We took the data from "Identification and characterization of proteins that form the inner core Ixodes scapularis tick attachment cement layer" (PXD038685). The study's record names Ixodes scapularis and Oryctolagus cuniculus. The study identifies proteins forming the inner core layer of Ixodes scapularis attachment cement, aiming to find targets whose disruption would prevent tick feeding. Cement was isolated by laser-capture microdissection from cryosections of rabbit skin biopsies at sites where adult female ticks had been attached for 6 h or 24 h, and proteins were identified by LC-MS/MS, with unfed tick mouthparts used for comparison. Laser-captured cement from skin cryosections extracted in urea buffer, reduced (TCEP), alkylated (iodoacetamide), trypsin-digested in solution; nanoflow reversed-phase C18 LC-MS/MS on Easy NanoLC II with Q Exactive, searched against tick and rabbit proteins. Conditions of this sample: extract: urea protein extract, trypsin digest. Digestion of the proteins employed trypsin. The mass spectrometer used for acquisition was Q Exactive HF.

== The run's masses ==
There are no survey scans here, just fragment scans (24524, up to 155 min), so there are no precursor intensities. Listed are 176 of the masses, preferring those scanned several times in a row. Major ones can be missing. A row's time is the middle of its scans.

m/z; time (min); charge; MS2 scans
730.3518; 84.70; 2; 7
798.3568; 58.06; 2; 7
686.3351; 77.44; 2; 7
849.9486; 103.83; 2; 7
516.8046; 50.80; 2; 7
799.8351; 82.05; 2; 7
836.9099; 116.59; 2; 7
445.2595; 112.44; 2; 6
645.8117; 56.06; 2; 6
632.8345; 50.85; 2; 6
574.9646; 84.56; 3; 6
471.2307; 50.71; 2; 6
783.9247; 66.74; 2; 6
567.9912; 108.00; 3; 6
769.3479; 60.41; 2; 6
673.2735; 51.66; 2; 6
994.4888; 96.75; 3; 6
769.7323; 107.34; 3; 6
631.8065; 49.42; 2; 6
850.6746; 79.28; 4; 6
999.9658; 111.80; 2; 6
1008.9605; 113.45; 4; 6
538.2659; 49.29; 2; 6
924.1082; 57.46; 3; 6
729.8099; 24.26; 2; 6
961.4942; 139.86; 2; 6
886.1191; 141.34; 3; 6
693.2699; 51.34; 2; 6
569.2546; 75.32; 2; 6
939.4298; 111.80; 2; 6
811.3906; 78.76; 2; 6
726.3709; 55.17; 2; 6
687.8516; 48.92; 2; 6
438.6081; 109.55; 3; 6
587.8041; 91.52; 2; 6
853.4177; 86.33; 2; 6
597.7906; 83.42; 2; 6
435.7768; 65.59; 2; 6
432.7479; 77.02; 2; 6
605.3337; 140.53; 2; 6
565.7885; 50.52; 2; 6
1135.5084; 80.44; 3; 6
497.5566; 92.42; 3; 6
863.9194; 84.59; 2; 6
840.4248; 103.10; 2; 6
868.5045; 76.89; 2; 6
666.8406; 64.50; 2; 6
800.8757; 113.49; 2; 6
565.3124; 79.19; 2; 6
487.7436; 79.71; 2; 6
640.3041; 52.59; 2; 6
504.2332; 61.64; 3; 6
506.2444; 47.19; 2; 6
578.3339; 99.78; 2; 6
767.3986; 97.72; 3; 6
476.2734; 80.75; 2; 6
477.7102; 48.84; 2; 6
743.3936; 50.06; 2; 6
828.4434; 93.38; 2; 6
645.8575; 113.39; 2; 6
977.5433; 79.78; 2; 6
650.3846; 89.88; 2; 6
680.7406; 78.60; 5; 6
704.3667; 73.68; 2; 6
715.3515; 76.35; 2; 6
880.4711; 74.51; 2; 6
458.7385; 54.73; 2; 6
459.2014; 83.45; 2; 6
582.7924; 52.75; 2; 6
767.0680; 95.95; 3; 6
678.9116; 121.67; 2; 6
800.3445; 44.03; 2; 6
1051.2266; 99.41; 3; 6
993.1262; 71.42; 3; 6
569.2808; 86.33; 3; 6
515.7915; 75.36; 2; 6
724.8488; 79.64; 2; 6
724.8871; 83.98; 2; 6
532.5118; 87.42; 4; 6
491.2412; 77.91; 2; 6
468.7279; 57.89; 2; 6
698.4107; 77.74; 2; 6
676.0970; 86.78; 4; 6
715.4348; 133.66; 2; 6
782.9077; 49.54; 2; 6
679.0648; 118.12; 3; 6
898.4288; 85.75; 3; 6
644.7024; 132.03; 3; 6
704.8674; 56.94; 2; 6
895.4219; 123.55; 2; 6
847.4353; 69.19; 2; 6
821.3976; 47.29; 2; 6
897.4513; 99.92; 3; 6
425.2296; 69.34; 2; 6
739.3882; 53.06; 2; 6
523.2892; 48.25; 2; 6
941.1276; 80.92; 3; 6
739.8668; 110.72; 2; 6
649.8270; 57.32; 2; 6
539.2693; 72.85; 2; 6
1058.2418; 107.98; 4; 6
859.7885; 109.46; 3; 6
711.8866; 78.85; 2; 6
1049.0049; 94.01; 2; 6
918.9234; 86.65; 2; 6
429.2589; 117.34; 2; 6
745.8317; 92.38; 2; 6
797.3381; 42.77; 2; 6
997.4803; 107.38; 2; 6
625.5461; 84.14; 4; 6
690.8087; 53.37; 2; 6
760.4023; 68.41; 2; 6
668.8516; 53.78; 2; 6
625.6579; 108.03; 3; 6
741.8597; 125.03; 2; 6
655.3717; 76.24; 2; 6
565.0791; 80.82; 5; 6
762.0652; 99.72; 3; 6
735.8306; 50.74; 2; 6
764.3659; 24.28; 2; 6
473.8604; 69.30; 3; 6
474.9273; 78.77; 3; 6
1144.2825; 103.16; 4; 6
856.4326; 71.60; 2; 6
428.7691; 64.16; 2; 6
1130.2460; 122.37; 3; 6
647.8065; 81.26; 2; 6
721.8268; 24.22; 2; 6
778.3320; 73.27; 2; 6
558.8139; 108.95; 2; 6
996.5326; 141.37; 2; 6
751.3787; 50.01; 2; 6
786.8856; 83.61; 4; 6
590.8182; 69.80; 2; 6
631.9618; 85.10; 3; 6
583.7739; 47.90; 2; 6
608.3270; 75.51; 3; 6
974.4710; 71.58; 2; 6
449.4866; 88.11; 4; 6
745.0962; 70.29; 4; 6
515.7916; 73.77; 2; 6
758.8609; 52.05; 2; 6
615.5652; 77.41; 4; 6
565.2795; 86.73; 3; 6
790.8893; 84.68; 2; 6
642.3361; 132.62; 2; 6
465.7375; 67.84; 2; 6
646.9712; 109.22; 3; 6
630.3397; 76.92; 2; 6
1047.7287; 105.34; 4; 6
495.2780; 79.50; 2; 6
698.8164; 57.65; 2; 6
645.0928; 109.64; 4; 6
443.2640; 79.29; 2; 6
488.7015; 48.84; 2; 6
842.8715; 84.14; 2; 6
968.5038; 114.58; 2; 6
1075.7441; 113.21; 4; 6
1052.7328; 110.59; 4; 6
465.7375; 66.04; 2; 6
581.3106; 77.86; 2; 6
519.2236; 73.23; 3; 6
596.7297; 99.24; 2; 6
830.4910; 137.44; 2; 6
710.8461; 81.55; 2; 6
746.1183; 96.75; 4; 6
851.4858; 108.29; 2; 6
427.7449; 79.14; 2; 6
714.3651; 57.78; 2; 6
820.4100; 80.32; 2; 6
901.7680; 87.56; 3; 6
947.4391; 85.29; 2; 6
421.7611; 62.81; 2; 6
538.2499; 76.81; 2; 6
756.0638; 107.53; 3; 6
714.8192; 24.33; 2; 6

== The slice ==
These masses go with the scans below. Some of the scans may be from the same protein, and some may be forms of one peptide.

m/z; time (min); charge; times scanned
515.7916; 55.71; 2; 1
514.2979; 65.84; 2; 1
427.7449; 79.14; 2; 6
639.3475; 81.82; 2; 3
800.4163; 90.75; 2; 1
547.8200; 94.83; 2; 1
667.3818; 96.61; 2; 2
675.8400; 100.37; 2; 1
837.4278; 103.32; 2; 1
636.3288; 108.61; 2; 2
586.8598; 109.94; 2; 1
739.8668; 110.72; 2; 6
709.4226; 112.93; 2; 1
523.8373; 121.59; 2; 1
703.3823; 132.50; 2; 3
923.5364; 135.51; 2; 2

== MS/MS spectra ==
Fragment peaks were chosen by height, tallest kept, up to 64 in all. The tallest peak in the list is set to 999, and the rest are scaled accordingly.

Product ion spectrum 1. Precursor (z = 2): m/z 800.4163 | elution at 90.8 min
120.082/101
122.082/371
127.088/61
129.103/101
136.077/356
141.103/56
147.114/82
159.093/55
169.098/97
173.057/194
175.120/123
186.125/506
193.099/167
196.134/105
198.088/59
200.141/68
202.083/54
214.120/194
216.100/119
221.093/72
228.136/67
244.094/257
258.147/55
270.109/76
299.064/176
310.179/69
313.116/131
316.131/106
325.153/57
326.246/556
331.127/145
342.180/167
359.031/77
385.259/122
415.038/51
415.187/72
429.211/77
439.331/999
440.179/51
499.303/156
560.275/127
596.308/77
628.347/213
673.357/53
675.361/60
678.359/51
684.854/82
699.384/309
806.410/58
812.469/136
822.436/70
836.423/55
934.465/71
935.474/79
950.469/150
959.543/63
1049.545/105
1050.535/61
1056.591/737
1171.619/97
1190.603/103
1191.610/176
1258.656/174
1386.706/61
Peak identities:
m/z 1056.591: y9
m/z 186.125: a2
m/z 699.384: y6
m/z 628.347: y5
m/z 214.120: b2
m/z 1258.656: y11
m/z 342.180: b3
m/z 499.303: y4
m/z 331.127: internal QSD
m/z 812.469: y7
m/z 313.116: internal QSD-H2O
m/z 175.120: y1
m/z 385.259: y3
m/z 120.082: Imm-F
m/z 1171.619: y10
m/z 684.854: y12-H2O++
m/z 429.211: b4
m/z 959.543: y8
m/z 1386.706: y12
m/z 325.153: b3-NH3
Rank 1: NVQSDPFLAENPLR - firm, 99%

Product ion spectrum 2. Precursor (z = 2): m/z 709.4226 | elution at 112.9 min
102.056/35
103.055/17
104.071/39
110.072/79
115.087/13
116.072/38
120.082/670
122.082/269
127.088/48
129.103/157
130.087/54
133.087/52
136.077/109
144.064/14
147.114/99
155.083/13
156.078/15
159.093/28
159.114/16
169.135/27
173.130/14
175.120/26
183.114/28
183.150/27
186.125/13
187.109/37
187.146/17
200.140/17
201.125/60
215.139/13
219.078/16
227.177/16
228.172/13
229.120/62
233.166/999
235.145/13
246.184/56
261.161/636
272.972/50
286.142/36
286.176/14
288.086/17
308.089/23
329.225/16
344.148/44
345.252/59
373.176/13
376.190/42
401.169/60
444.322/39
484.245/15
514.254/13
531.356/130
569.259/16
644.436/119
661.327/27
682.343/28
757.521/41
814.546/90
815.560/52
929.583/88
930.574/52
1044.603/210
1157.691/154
Peak identities:
m/z 233.166: a2
m/z 120.082: Imm-F
m/z 261.161: b2
m/z 1044.603: y10
m/z 129.103: y1-H2O
m/z 1157.691: y11
m/z 531.356: y5
m/z 644.436: y6
m/z 147.114: y1
m/z 814.546: y8
m/z 929.583: y9
m/z 229.120: internal ID
m/z 201.125: internal IS
m/z 401.169: internal IDDG
m/z 345.252: y3
m/z 246.184: y2
m/z 130.087: y1-NH3
m/z 344.148: internal IDD
m/z 376.190: internal FID
m/z 757.521: y7
m/z 444.322: y4
m/z 187.109: internal SV
m/z 286.142: internal DGL
m/z 183.114: internal IS-H2O
m/z 661.327: b6
m/z 288.086: internal DDG
m/z 159.114: internal SV-CO
m/z 227.177: internal LI
m/z 286.176: internal SVV
m/z 173.130: internal IS-CO
m/z 228.172: y2-H2O
Rank 1: IFIDDGLISVVVK - firm, 99%

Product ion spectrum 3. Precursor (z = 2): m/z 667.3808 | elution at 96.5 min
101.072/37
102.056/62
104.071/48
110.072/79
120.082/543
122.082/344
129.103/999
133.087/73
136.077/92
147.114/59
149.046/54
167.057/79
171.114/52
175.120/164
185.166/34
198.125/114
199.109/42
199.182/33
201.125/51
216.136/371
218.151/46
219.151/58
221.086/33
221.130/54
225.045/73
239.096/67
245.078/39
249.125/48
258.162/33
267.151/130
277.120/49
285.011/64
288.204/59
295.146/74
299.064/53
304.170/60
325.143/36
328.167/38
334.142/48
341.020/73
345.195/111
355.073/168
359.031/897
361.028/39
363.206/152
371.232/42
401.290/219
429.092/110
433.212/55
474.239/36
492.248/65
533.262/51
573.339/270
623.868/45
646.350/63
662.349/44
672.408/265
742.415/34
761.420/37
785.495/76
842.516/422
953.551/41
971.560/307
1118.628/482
Peak identities:
m/z 120.082: Imm-F
m/z 1118.628: y10
m/z 842.516: y8
m/z 216.136: b2
m/z 971.560: y9
m/z 573.339: y5
m/z 672.408: y6
m/z 401.290: y3
m/z 175.120: y1
m/z 363.206: b3
m/z 198.125: b2-H2O
m/z 345.195: b3-H2O
m/z 785.495: y7
m/z 492.248: b4
m/z 102.056: Imm-E
m/z 288.204: y2
m/z 171.114: internal GL
m/z 277.120: internal FE
m/z 249.125: internal FE-CO
m/z 334.142: internal FEG
m/z 623.868: y11++
m/z 662.349: b6
m/z 199.109: b2-NH3
m/z 953.551: y9-H2O
m/z 761.420: b7
m/z 474.239: b4-H2O
Rank 1: SKFEGLVGDLIR - firm, 99%

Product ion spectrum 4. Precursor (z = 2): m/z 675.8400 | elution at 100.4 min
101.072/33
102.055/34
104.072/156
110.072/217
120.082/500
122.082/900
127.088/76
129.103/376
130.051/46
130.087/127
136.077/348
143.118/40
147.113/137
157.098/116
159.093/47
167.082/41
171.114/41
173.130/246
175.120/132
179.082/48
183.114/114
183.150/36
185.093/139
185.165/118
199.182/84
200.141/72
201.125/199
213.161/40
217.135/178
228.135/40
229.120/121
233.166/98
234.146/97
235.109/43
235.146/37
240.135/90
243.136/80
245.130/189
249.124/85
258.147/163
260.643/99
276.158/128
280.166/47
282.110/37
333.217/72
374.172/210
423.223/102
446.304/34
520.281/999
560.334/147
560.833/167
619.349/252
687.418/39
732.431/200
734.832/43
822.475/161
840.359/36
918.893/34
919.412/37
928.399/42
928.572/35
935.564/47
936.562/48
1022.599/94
Peak identities: nothing assigned
Rank 1: unidentified

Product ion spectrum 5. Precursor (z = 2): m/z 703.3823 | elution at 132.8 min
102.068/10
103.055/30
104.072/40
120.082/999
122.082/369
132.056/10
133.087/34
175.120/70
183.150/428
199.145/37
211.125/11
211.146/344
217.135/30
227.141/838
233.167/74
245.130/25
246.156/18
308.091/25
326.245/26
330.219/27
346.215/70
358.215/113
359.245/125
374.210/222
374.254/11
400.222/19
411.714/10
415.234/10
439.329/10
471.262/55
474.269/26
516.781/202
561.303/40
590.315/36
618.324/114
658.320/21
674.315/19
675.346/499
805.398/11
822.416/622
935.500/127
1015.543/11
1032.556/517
Peak identities:
m/z 120.082: Imm-F
m/z 227.141: b2
m/z 822.416: y8
m/z 1032.556: y10
m/z 675.346: y7
m/z 183.150: internal PL-CO
m/z 211.146: internal PL
m/z 374.210: b3
m/z 516.781: y10++
m/z 935.500: y9
m/z 359.245: y3
m/z 618.324: y6
m/z 358.215: internal LFP
m/z 346.215: a3
m/z 175.120: y1
m/z 471.262: b4
m/z 561.303: y5
m/z 199.145: a2
m/z 590.315: y11++
m/z 217.135: internal FP-CO
m/z 474.269: y4
m/z 245.130: internal FP
m/z 658.320: y7-NH3
m/z 246.156: y2
m/z 411.714: y8++
m/z 415.234: internal PLFG
Rank 1: [+42.0106]-ALFPLFGGSDLAR - firm, 99%

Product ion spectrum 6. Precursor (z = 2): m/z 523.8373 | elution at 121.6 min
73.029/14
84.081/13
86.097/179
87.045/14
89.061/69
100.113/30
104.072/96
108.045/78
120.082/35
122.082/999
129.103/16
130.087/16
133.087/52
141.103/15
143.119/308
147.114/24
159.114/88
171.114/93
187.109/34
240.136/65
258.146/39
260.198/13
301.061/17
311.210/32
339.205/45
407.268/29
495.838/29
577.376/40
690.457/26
Peak identities:
m/z 143.119: a2
m/z 86.097: Imm-L/I
m/z 171.114: b2
m/z 240.136: b3-H2O
m/z 339.205: b4-H2O
m/z 577.376: y5
m/z 258.146: b3
m/z 120.082: Imm-F
m/z 407.268: y3
m/z 690.457: y6
m/z 147.114: y1
m/z 129.103: y1-H2O
m/z 130.087: y1-NH3
m/z 260.198: y2
m/z 84.081: Imm-K-NH3
Rank 1: GLSVIGIFLK - firm, 99%

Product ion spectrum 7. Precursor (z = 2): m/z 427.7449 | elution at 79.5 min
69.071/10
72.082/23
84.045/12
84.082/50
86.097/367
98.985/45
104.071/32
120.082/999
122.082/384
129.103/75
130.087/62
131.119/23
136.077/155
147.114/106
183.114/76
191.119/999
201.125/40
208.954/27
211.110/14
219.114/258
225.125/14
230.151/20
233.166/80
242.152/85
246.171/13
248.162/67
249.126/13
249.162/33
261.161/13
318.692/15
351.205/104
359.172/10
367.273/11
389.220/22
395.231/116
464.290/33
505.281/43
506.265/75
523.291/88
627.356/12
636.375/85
Peak identities:
m/z 120.082: Imm-F
m/z 191.119: a2
m/z 86.097: Imm-L/I
m/z 219.114: b2
m/z 136.077: Imm-Y
m/z 147.114: y1
m/z 523.291: y4
m/z 636.375: y5
m/z 506.265: y4-NH3
m/z 129.103: y1-H2O
m/z 130.087: y1-NH3
m/z 84.082: Imm-K-NH3
m/z 505.281: y4-H2O
m/z 72.082: Imm-V
m/z 318.692: y5++
Rank 1: FAINVYK - fair, 80% / something unlisted - speculative, 20%

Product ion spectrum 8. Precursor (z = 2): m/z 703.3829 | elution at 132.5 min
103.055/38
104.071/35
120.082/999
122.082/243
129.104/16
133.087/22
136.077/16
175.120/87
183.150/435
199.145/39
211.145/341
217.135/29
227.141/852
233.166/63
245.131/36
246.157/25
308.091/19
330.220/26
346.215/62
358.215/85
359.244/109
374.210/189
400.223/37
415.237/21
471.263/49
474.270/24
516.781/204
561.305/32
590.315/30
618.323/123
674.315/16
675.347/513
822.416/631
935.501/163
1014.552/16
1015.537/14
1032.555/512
The same precursor as scan 5 and at about the same time. The peaks in common include that scan's y5, y6, y7, y8, y9, y10, y10++ and y11++.
Peak identities:
m/z 120.082: Imm-F
m/z 227.141: b2
m/z 822.416: y8
m/z 675.347: y7
m/z 1032.555: y10
m/z 183.150: internal PL-CO
m/z 211.145: internal PL
m/z 516.781: y10++
m/z 374.210: b3
m/z 935.501: y9
m/z 618.323: y6
m/z 359.244: y3
m/z 175.120: y1
m/z 358.215: internal LFP
m/z 346.215: a3
m/z 471.263: b4
m/z 199.145: a2
m/z 245.131: internal FP
m/z 561.305: y5
m/z 590.315: y11++
m/z 217.135: internal FP-CO
m/z 246.157: y2
m/z 474.270: y4
m/z 415.237: internal PLFG
m/z 1014.552: y10-H2O
m/z 1015.537: y10-NH3
Rank 1: [+42.0106]-ALFPLFGGSDLAR - firm, 99%

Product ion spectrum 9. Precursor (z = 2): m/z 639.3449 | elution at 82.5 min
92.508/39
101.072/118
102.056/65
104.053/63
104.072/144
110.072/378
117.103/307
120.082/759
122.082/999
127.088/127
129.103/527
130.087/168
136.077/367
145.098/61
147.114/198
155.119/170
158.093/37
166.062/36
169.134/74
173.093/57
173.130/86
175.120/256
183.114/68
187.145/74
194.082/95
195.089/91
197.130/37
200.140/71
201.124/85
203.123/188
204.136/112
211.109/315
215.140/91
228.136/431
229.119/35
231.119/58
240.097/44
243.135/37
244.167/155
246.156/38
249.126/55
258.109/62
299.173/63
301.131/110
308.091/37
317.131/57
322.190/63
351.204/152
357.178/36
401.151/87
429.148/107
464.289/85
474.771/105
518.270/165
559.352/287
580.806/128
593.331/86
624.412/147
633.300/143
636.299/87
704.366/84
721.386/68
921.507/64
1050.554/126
Peak identities:
m/z 120.082: Imm-F
m/z 129.103: y1-H2O
m/z 228.136: b2
m/z 211.109: b2-NH3
m/z 147.114: y1
m/z 130.087: y1-NH3
m/z 351.204: y3
m/z 580.806: y10-H2O++
m/z 1050.554: y9
m/z 101.072: Imm-Q
m/z 204.136: y2
m/z 593.331: y5
m/z 464.289: y4
m/z 704.366: y6-NH3
m/z 200.140: a2
m/z 721.386: y6
m/z 102.056: Imm-E
m/z 921.507: y8
m/z 357.178: b3
Rank 1: VQETVQEIFGK - firm, 99%

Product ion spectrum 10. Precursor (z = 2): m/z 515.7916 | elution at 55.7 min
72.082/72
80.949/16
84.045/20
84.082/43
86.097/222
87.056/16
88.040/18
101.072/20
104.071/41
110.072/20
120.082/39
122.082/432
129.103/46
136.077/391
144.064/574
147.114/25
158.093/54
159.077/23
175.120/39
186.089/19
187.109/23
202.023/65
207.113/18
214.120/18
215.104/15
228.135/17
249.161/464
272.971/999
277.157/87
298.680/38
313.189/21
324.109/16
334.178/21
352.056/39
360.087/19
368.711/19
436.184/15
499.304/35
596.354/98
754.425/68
Peak identities:
m/z 249.161: a2
m/z 136.077: Imm-Y
m/z 86.097: Imm-L/I
m/z 596.354: y5
m/z 277.157: b2
m/z 72.082: Imm-V
m/z 754.425: y7
m/z 158.093: y1-NH3
m/z 175.120: y1
m/z 298.680: y5++
m/z 499.304: y4
m/z 334.178: b3
m/z 101.072: Imm-Q
m/z 84.045: Imm-Q-NH3
m/z 368.711: y7-H2O++
Rank 1: YIGTPPQVR - tentative, 60% / something unlisted - tentative, 40%

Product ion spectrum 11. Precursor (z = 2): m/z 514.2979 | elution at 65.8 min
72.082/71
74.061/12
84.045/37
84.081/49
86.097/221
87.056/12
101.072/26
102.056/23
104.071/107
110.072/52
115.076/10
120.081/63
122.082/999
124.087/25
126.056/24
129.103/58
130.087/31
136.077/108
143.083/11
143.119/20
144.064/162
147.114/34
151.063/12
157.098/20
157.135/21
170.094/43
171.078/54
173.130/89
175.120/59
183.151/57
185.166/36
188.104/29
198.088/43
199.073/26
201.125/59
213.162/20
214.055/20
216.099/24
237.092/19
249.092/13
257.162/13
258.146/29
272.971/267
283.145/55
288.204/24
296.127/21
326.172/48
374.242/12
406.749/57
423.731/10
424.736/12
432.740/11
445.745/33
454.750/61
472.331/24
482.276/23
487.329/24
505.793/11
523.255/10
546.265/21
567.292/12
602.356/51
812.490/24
Peak identities:
m/z 86.097: Imm-L/I
m/z 72.082: Imm-V
m/z 129.103: y1-H2O
m/z 406.749: y7++
m/z 602.356: y5
m/z 84.081: Imm-K-NH3
m/z 326.172: internal PID
m/z 198.088: b2-H2O
m/z 84.045: Imm-Q-NH3
m/z 147.114: y1
m/z 130.087: y1-NH3
m/z 188.104: a2
m/z 258.146: y2-NH3
m/z 101.072: a1
m/z 199.073: b2-NH3
m/z 487.329: y4
m/z 216.099: b2
m/z 812.490: y7
m/z 296.127: b3-NH3
m/z 257.162: y2-H2O
m/z 374.242: y3
m/z 523.255: b5-H2O
Rank 1: QSPIDIVQK - firm, 99%

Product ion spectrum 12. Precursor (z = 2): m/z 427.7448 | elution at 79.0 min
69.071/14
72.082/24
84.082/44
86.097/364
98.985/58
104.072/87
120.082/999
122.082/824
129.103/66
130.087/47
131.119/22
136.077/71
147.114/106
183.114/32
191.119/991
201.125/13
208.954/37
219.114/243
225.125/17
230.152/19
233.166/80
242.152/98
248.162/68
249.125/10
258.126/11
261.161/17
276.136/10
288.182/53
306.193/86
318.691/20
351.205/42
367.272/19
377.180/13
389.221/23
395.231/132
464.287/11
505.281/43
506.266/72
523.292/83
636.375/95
Peak identities:
m/z 120.082: Imm-F
m/z 191.119: a2
m/z 86.097: Imm-L/I
m/z 219.114: b2
m/z 147.114: y1
m/z 636.375: y5
m/z 523.292: y4
m/z 506.266: y4-NH3
m/z 136.077: Imm-Y
m/z 129.103: y1-H2O
m/z 130.087: y1-NH3
m/z 84.082: Imm-K-NH3
m/z 505.281: y4-H2O
m/z 72.082: Imm-V
m/z 318.691: y5++
Rank 1: FAINVYK - speculative, 30% / something unlisted - fair, 70%

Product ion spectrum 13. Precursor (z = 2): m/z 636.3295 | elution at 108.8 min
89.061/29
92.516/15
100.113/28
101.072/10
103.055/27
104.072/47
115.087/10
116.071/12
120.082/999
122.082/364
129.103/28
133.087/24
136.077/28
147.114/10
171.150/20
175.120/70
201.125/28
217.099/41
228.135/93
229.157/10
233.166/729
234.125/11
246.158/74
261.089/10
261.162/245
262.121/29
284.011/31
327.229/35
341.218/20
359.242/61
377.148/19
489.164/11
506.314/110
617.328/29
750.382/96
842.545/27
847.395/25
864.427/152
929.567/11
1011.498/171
Peak identities:
m/z 120.082: Imm-F
m/z 233.166: a2
m/z 261.162: b2
m/z 1011.498: y8
m/z 864.427: y7
m/z 506.314: y4
m/z 750.382: y6
m/z 246.158: y2
m/z 175.120: y1
m/z 359.242: y3
m/z 262.121: internal FN
m/z 847.395: y7-NH3
m/z 377.148: internal FND
m/z 234.125: internal FN-CO
Rank 1: FLFNDEFLAR - firm, 99%

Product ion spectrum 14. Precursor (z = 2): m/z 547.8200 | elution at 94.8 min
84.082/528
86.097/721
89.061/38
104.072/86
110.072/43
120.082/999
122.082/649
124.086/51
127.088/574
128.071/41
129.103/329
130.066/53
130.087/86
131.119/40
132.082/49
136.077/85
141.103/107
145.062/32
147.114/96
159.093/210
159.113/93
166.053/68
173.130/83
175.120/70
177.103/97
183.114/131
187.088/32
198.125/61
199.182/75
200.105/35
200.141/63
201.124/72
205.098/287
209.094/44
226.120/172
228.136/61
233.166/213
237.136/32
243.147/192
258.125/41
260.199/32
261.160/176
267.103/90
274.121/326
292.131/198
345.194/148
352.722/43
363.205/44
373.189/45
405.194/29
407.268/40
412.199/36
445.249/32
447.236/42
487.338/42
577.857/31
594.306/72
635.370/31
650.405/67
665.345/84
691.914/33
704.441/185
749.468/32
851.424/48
Peak identities:
m/z 120.082: Imm-F
m/z 86.097: Imm-L/I
m/z 84.082: Imm-K-NH3
m/z 129.103: y1-H2O
m/z 274.121: b3-H2O
m/z 205.098: b2
m/z 292.131: b3
m/z 704.441: y6
m/z 177.103: a2
m/z 147.114: y1
m/z 130.087: y1-NH3
m/z 373.189: b4-H2O
m/z 352.722: y6++
m/z 407.268: y3
m/z 260.199: y2
m/z 187.088: b2-H2O
m/z 445.249: internal PTVF
Rank 1: FGSVPTVFLK - firm, 99%

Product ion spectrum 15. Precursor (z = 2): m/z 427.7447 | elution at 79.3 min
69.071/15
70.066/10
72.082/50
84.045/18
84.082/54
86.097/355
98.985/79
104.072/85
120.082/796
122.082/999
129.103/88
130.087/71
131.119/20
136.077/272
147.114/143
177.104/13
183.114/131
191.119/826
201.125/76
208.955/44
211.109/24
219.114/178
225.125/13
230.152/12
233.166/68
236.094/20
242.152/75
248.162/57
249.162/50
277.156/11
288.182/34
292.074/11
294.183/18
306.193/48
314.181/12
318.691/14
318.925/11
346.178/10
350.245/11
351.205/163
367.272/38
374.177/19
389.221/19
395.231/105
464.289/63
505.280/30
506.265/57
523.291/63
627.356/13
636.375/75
Peak identities:
m/z 191.119: a2
m/z 120.082: Imm-F
m/z 86.097: Imm-L/I
m/z 136.077: Imm-Y
m/z 219.114: b2
m/z 147.114: y1
m/z 129.103: y1-H2O
m/z 636.375: y5
m/z 130.087: y1-NH3
m/z 523.291: y4
m/z 506.265: y4-NH3
m/z 84.082: Imm-K-NH3
m/z 72.082: Imm-V
m/z 505.280: y4-H2O
m/z 318.691: y5++
Rank 1: FAINVYK - speculative, 35% / something unlisted - fair, 65%

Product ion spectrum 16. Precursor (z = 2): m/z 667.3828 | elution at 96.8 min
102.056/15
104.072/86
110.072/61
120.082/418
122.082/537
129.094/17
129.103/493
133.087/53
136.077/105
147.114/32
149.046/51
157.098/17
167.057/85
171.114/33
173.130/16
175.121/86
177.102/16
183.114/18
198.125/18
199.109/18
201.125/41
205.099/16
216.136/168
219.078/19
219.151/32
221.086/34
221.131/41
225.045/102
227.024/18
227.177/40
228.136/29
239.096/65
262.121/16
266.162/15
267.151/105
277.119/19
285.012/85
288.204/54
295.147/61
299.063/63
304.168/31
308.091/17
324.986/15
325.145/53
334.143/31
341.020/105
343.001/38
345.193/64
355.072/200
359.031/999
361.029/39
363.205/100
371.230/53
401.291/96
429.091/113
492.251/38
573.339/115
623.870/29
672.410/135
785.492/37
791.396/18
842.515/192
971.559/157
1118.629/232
The same precursor as scan 3 and at about the same time. The peaks in common include scan 3's y3, y5, y6, y7, y8, y9, y10 and y11++.
Peak identities:
m/z 120.082: Imm-F
m/z 1118.629: y10
m/z 842.515: y8
m/z 216.136: b2
m/z 971.559: y9
m/z 672.410: y6
m/z 573.339: y5
m/z 363.205: b3
m/z 401.291: y3
m/z 175.121: y1
m/z 345.193: b3-H2O
m/z 288.204: y2
m/z 492.251: b4
m/z 785.492: y7
m/z 334.143: internal FEG
m/z 623.870: y11++
m/z 199.109: b2-NH3
m/z 198.125: b2-H2O
m/z 102.056: Imm-E
Rank 1: SKFEGLVGDLIR - firm, 99%

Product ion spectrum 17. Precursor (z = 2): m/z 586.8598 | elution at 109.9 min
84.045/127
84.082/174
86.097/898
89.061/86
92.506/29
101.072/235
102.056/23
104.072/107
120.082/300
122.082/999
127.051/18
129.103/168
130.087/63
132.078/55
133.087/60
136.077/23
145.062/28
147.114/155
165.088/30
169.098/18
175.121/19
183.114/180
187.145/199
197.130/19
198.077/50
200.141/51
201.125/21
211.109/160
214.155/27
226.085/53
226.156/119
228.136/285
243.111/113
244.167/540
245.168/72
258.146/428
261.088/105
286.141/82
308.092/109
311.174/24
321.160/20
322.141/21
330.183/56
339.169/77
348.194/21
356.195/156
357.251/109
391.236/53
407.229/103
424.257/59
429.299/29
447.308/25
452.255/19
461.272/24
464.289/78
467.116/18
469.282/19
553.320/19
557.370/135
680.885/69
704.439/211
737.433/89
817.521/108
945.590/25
Peak identities:
m/z 86.097: Imm-L/I
m/z 244.167: y2
m/z 120.082: Imm-F
m/z 228.136: b2
m/z 101.072: Imm-Q
m/z 704.439: y6
m/z 183.114: internal SL-H2O
m/z 84.082: Imm-K-NH3
m/z 129.103: y1-H2O
m/z 211.109: b2-NH3
m/z 356.195: b3
m/z 147.114: y1
m/z 557.370: y5
m/z 84.045: Imm-Q-NH3
m/z 226.156: y2-H2O
m/z 243.111: internal NQ
m/z 357.251: y3
m/z 817.521: y7
m/z 464.289: y8-H2O++
m/z 339.169: b3-NH3
m/z 245.168: y2 M+1
m/z 130.087: y1-NH3
m/z 330.183: internal LFS-H2O
m/z 200.141: a2
m/z 945.590: y8
m/z 201.125: internal SL
m/z 348.194: internal LFS
m/z 469.282: b4
m/z 452.255: b4-NH3
Rank 1: LNQLFSLLPK - firm, 99%

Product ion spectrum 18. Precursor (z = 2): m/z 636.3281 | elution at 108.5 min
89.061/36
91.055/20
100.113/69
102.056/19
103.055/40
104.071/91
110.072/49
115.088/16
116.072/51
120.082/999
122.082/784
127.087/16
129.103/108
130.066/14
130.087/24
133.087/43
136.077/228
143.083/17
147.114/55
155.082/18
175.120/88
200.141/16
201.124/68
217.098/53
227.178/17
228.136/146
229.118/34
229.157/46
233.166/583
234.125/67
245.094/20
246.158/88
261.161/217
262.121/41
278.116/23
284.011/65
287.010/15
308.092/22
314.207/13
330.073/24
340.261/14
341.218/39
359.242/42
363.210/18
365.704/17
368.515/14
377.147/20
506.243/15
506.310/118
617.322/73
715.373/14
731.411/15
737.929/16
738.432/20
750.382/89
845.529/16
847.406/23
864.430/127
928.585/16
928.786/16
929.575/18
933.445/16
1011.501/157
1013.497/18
The same precursor as scan 13 and at about the same time. The peaks in common include scan 13's b2, y1, y2, y3, y4, y6, y7 and y8.
Peak identities:
m/z 120.082: Imm-F
m/z 233.166: a2
m/z 261.161: b2
m/z 1011.501: y8
m/z 864.430: y7
m/z 506.310: y4
m/z 750.382: y6
m/z 175.120: y1
m/z 246.158: y2
m/z 234.125: internal FN-CO
m/z 359.242: y3
m/z 262.121: internal FN
m/z 847.406: y7-NH3
m/z 377.147: internal FND
m/z 102.056: Imm-E
Rank 1: FLFNDEFLAR - firm, 99%

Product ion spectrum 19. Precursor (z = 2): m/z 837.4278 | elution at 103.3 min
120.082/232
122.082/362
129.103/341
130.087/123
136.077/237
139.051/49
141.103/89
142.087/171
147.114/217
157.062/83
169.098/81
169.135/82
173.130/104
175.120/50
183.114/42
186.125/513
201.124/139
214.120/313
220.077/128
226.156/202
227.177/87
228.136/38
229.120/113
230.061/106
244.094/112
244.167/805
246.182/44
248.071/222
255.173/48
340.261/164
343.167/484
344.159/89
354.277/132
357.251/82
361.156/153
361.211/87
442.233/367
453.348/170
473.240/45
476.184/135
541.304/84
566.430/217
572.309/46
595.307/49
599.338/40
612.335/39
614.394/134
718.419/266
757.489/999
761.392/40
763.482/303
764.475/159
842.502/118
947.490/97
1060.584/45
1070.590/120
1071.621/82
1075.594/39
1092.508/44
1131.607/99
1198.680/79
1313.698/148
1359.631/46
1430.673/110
Peak identities:
m/z 244.167: y2
m/z 129.103: y1-H2O
m/z 248.071: b2
m/z 147.114: y1
m/z 226.156: y2-H2O
m/z 361.156: b3
m/z 1313.698: y12
m/z 476.184: b4
m/z 614.394: y6
m/z 220.077: a2
m/z 130.087: y1-NH3
m/z 842.502: y8
m/z 230.061: b2-H2O
m/z 357.251: y3
m/z 1198.680: y11
Rank 1: C[+57.0215]SIDQDIDIGSLIPK - firm, 99%

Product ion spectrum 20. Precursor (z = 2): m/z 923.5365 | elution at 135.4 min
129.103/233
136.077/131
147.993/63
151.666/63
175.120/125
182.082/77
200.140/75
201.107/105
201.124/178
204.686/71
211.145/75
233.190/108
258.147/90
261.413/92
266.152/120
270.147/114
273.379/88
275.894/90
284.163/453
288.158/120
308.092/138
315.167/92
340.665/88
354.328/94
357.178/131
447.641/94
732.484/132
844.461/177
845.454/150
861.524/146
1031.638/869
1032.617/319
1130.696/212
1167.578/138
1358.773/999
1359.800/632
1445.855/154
Peak identities:
m/z 1358.773: y12
m/z 1031.638: y9
m/z 284.163: b3-H2O
m/z 1130.696: y10
m/z 201.124: b2
m/z 861.524: y7
m/z 732.484: y6
m/z 175.120: y1
m/z 288.158: internal STV
m/z 270.147: internal STV-H2O
Rank 1: ISTVSPMVGLEVVFLVR - good, 90%

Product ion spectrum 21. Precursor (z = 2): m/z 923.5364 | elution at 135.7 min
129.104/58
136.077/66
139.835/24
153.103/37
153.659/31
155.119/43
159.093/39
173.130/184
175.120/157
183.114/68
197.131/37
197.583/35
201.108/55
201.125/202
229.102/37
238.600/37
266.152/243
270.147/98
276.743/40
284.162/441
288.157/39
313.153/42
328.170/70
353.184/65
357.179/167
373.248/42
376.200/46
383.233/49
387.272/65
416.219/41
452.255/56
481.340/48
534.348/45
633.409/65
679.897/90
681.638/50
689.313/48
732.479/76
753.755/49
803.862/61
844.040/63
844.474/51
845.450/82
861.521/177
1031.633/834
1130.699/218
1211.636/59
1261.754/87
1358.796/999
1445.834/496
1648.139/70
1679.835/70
Same precursor as scan 20 and at about the same time. The peaks in common include that scan's b2, y1, y6, y7, y9, y10 and y12.
Peak identities:
m/z 1358.796: y12
m/z 1031.633: y9
m/z 1445.834: y13
m/z 284.162: b3-H2O
m/z 1130.699: y10
m/z 201.125: b2
m/z 173.130: a2
m/z 861.521: y7
m/z 175.120: y1
m/z 270.147: internal STV-H2O
m/z 679.897: y12++
m/z 1261.754: y11
m/z 732.479: y6
m/z 328.170: internal PMV
m/z 183.114: b2-H2O
m/z 633.409: y5
m/z 387.272: y3
m/z 201.108: internal PM-CO
m/z 383.233: b4-H2O
m/z 534.348: y4
m/z 288.157: internal STV
m/z 229.102: internal PM
Rank 1: ISTVSPMVGLEVVFLVR - firm, 99%

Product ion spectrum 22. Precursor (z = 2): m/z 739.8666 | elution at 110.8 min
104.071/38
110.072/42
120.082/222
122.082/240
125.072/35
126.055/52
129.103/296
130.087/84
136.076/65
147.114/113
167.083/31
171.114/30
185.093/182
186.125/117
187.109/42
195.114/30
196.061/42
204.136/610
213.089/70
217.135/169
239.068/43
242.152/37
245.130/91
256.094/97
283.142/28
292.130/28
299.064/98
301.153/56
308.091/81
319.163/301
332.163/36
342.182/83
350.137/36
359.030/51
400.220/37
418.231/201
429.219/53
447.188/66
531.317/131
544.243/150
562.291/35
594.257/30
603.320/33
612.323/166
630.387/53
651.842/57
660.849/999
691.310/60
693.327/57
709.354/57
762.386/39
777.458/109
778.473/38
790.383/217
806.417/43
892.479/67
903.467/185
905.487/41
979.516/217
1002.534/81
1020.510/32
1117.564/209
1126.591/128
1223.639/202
Peak identities: nothing assigned
Rank 1: unknown

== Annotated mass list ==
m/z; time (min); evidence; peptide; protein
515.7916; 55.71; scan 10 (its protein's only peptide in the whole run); YIGTPPQVR (uncertain); Putative cytochrome c oxidase polypeptide viii (A0A4D5S5K0), if the peptide is right (rests on one peptide)
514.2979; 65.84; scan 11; QSPIDIVQK; Carbonic anhydrase (A0A4D5S4R9)
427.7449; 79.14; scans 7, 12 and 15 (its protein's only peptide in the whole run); FAINVYK (uncertain); Putative kinesin-like protein (A0A4D5RL02), if the peptide is right (rests on one peptide)
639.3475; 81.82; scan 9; VQETVQEIFGK; Putative heat shock 70 kDa protein (A0A4D5RPS1)
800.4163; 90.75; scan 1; NVQSDPFLAENPLR; Carbonic anhydrase (A0A4D5S4R9)
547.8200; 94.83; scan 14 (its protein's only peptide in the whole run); FGSVPTVFLK; acetyl-CoA C-acetyltransferase (B7P2S4) (rests on one peptide)
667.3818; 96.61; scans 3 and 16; SKFEGLVGDLIR; Putative heat shock 70 kDa protein (A0A4D5RPS1)
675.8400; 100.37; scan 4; unlabelled; -
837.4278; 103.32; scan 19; C[+57.0215]SIDQDIDIGSLIPK; Carbonic anhydrase (A0A4D5S4R9)
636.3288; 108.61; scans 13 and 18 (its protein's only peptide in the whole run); FLFNDEFLAR; CLIP domain-containing serine protease (A0A4D5RPT1) (rests on one peptide)
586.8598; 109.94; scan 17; LNQLFSLLPK; Secreted protein, putative (B7P7G9)
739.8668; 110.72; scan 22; unlabelled; -
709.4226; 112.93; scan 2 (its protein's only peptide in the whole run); IFIDDGLISVVVK; Pyruvate kinase (B7Q0D5) (rests on one peptide)
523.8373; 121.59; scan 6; GLSVIGIFLK; Carbonic anhydrase (A0A4D5S4R9)
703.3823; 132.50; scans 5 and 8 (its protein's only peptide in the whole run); [+42.0106]-ALFPLFGGSDLAR; Alpha-crystallin B chain, putative (B7P7W0) (rests on one peptide)
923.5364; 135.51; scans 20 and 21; ISTVSPMVGLEVVFLVR; Secreted protein, putative (B7P7G9)

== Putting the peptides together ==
- Scans 1, 6, 11 and 19: 4 peptides of Carbonic anhydrase (A0A4D5S4R9). These scans cover residues 82-104, 194-203 and 228-242 of its 321 residues.
- Scans 3, 9 and 16: 2 peptides of Putative heat shock 70 kDa protein (A0A4D5RPS1). These scans cover residues 352-363 and 398-408 of its 688 residues.
- Scans 17, 20 and 21: 2 peptides of Secreted protein, putative (IscW_ISCW002195, B7P7G9). These scans cover residues 92-101 and 173-189 of its 260 residues.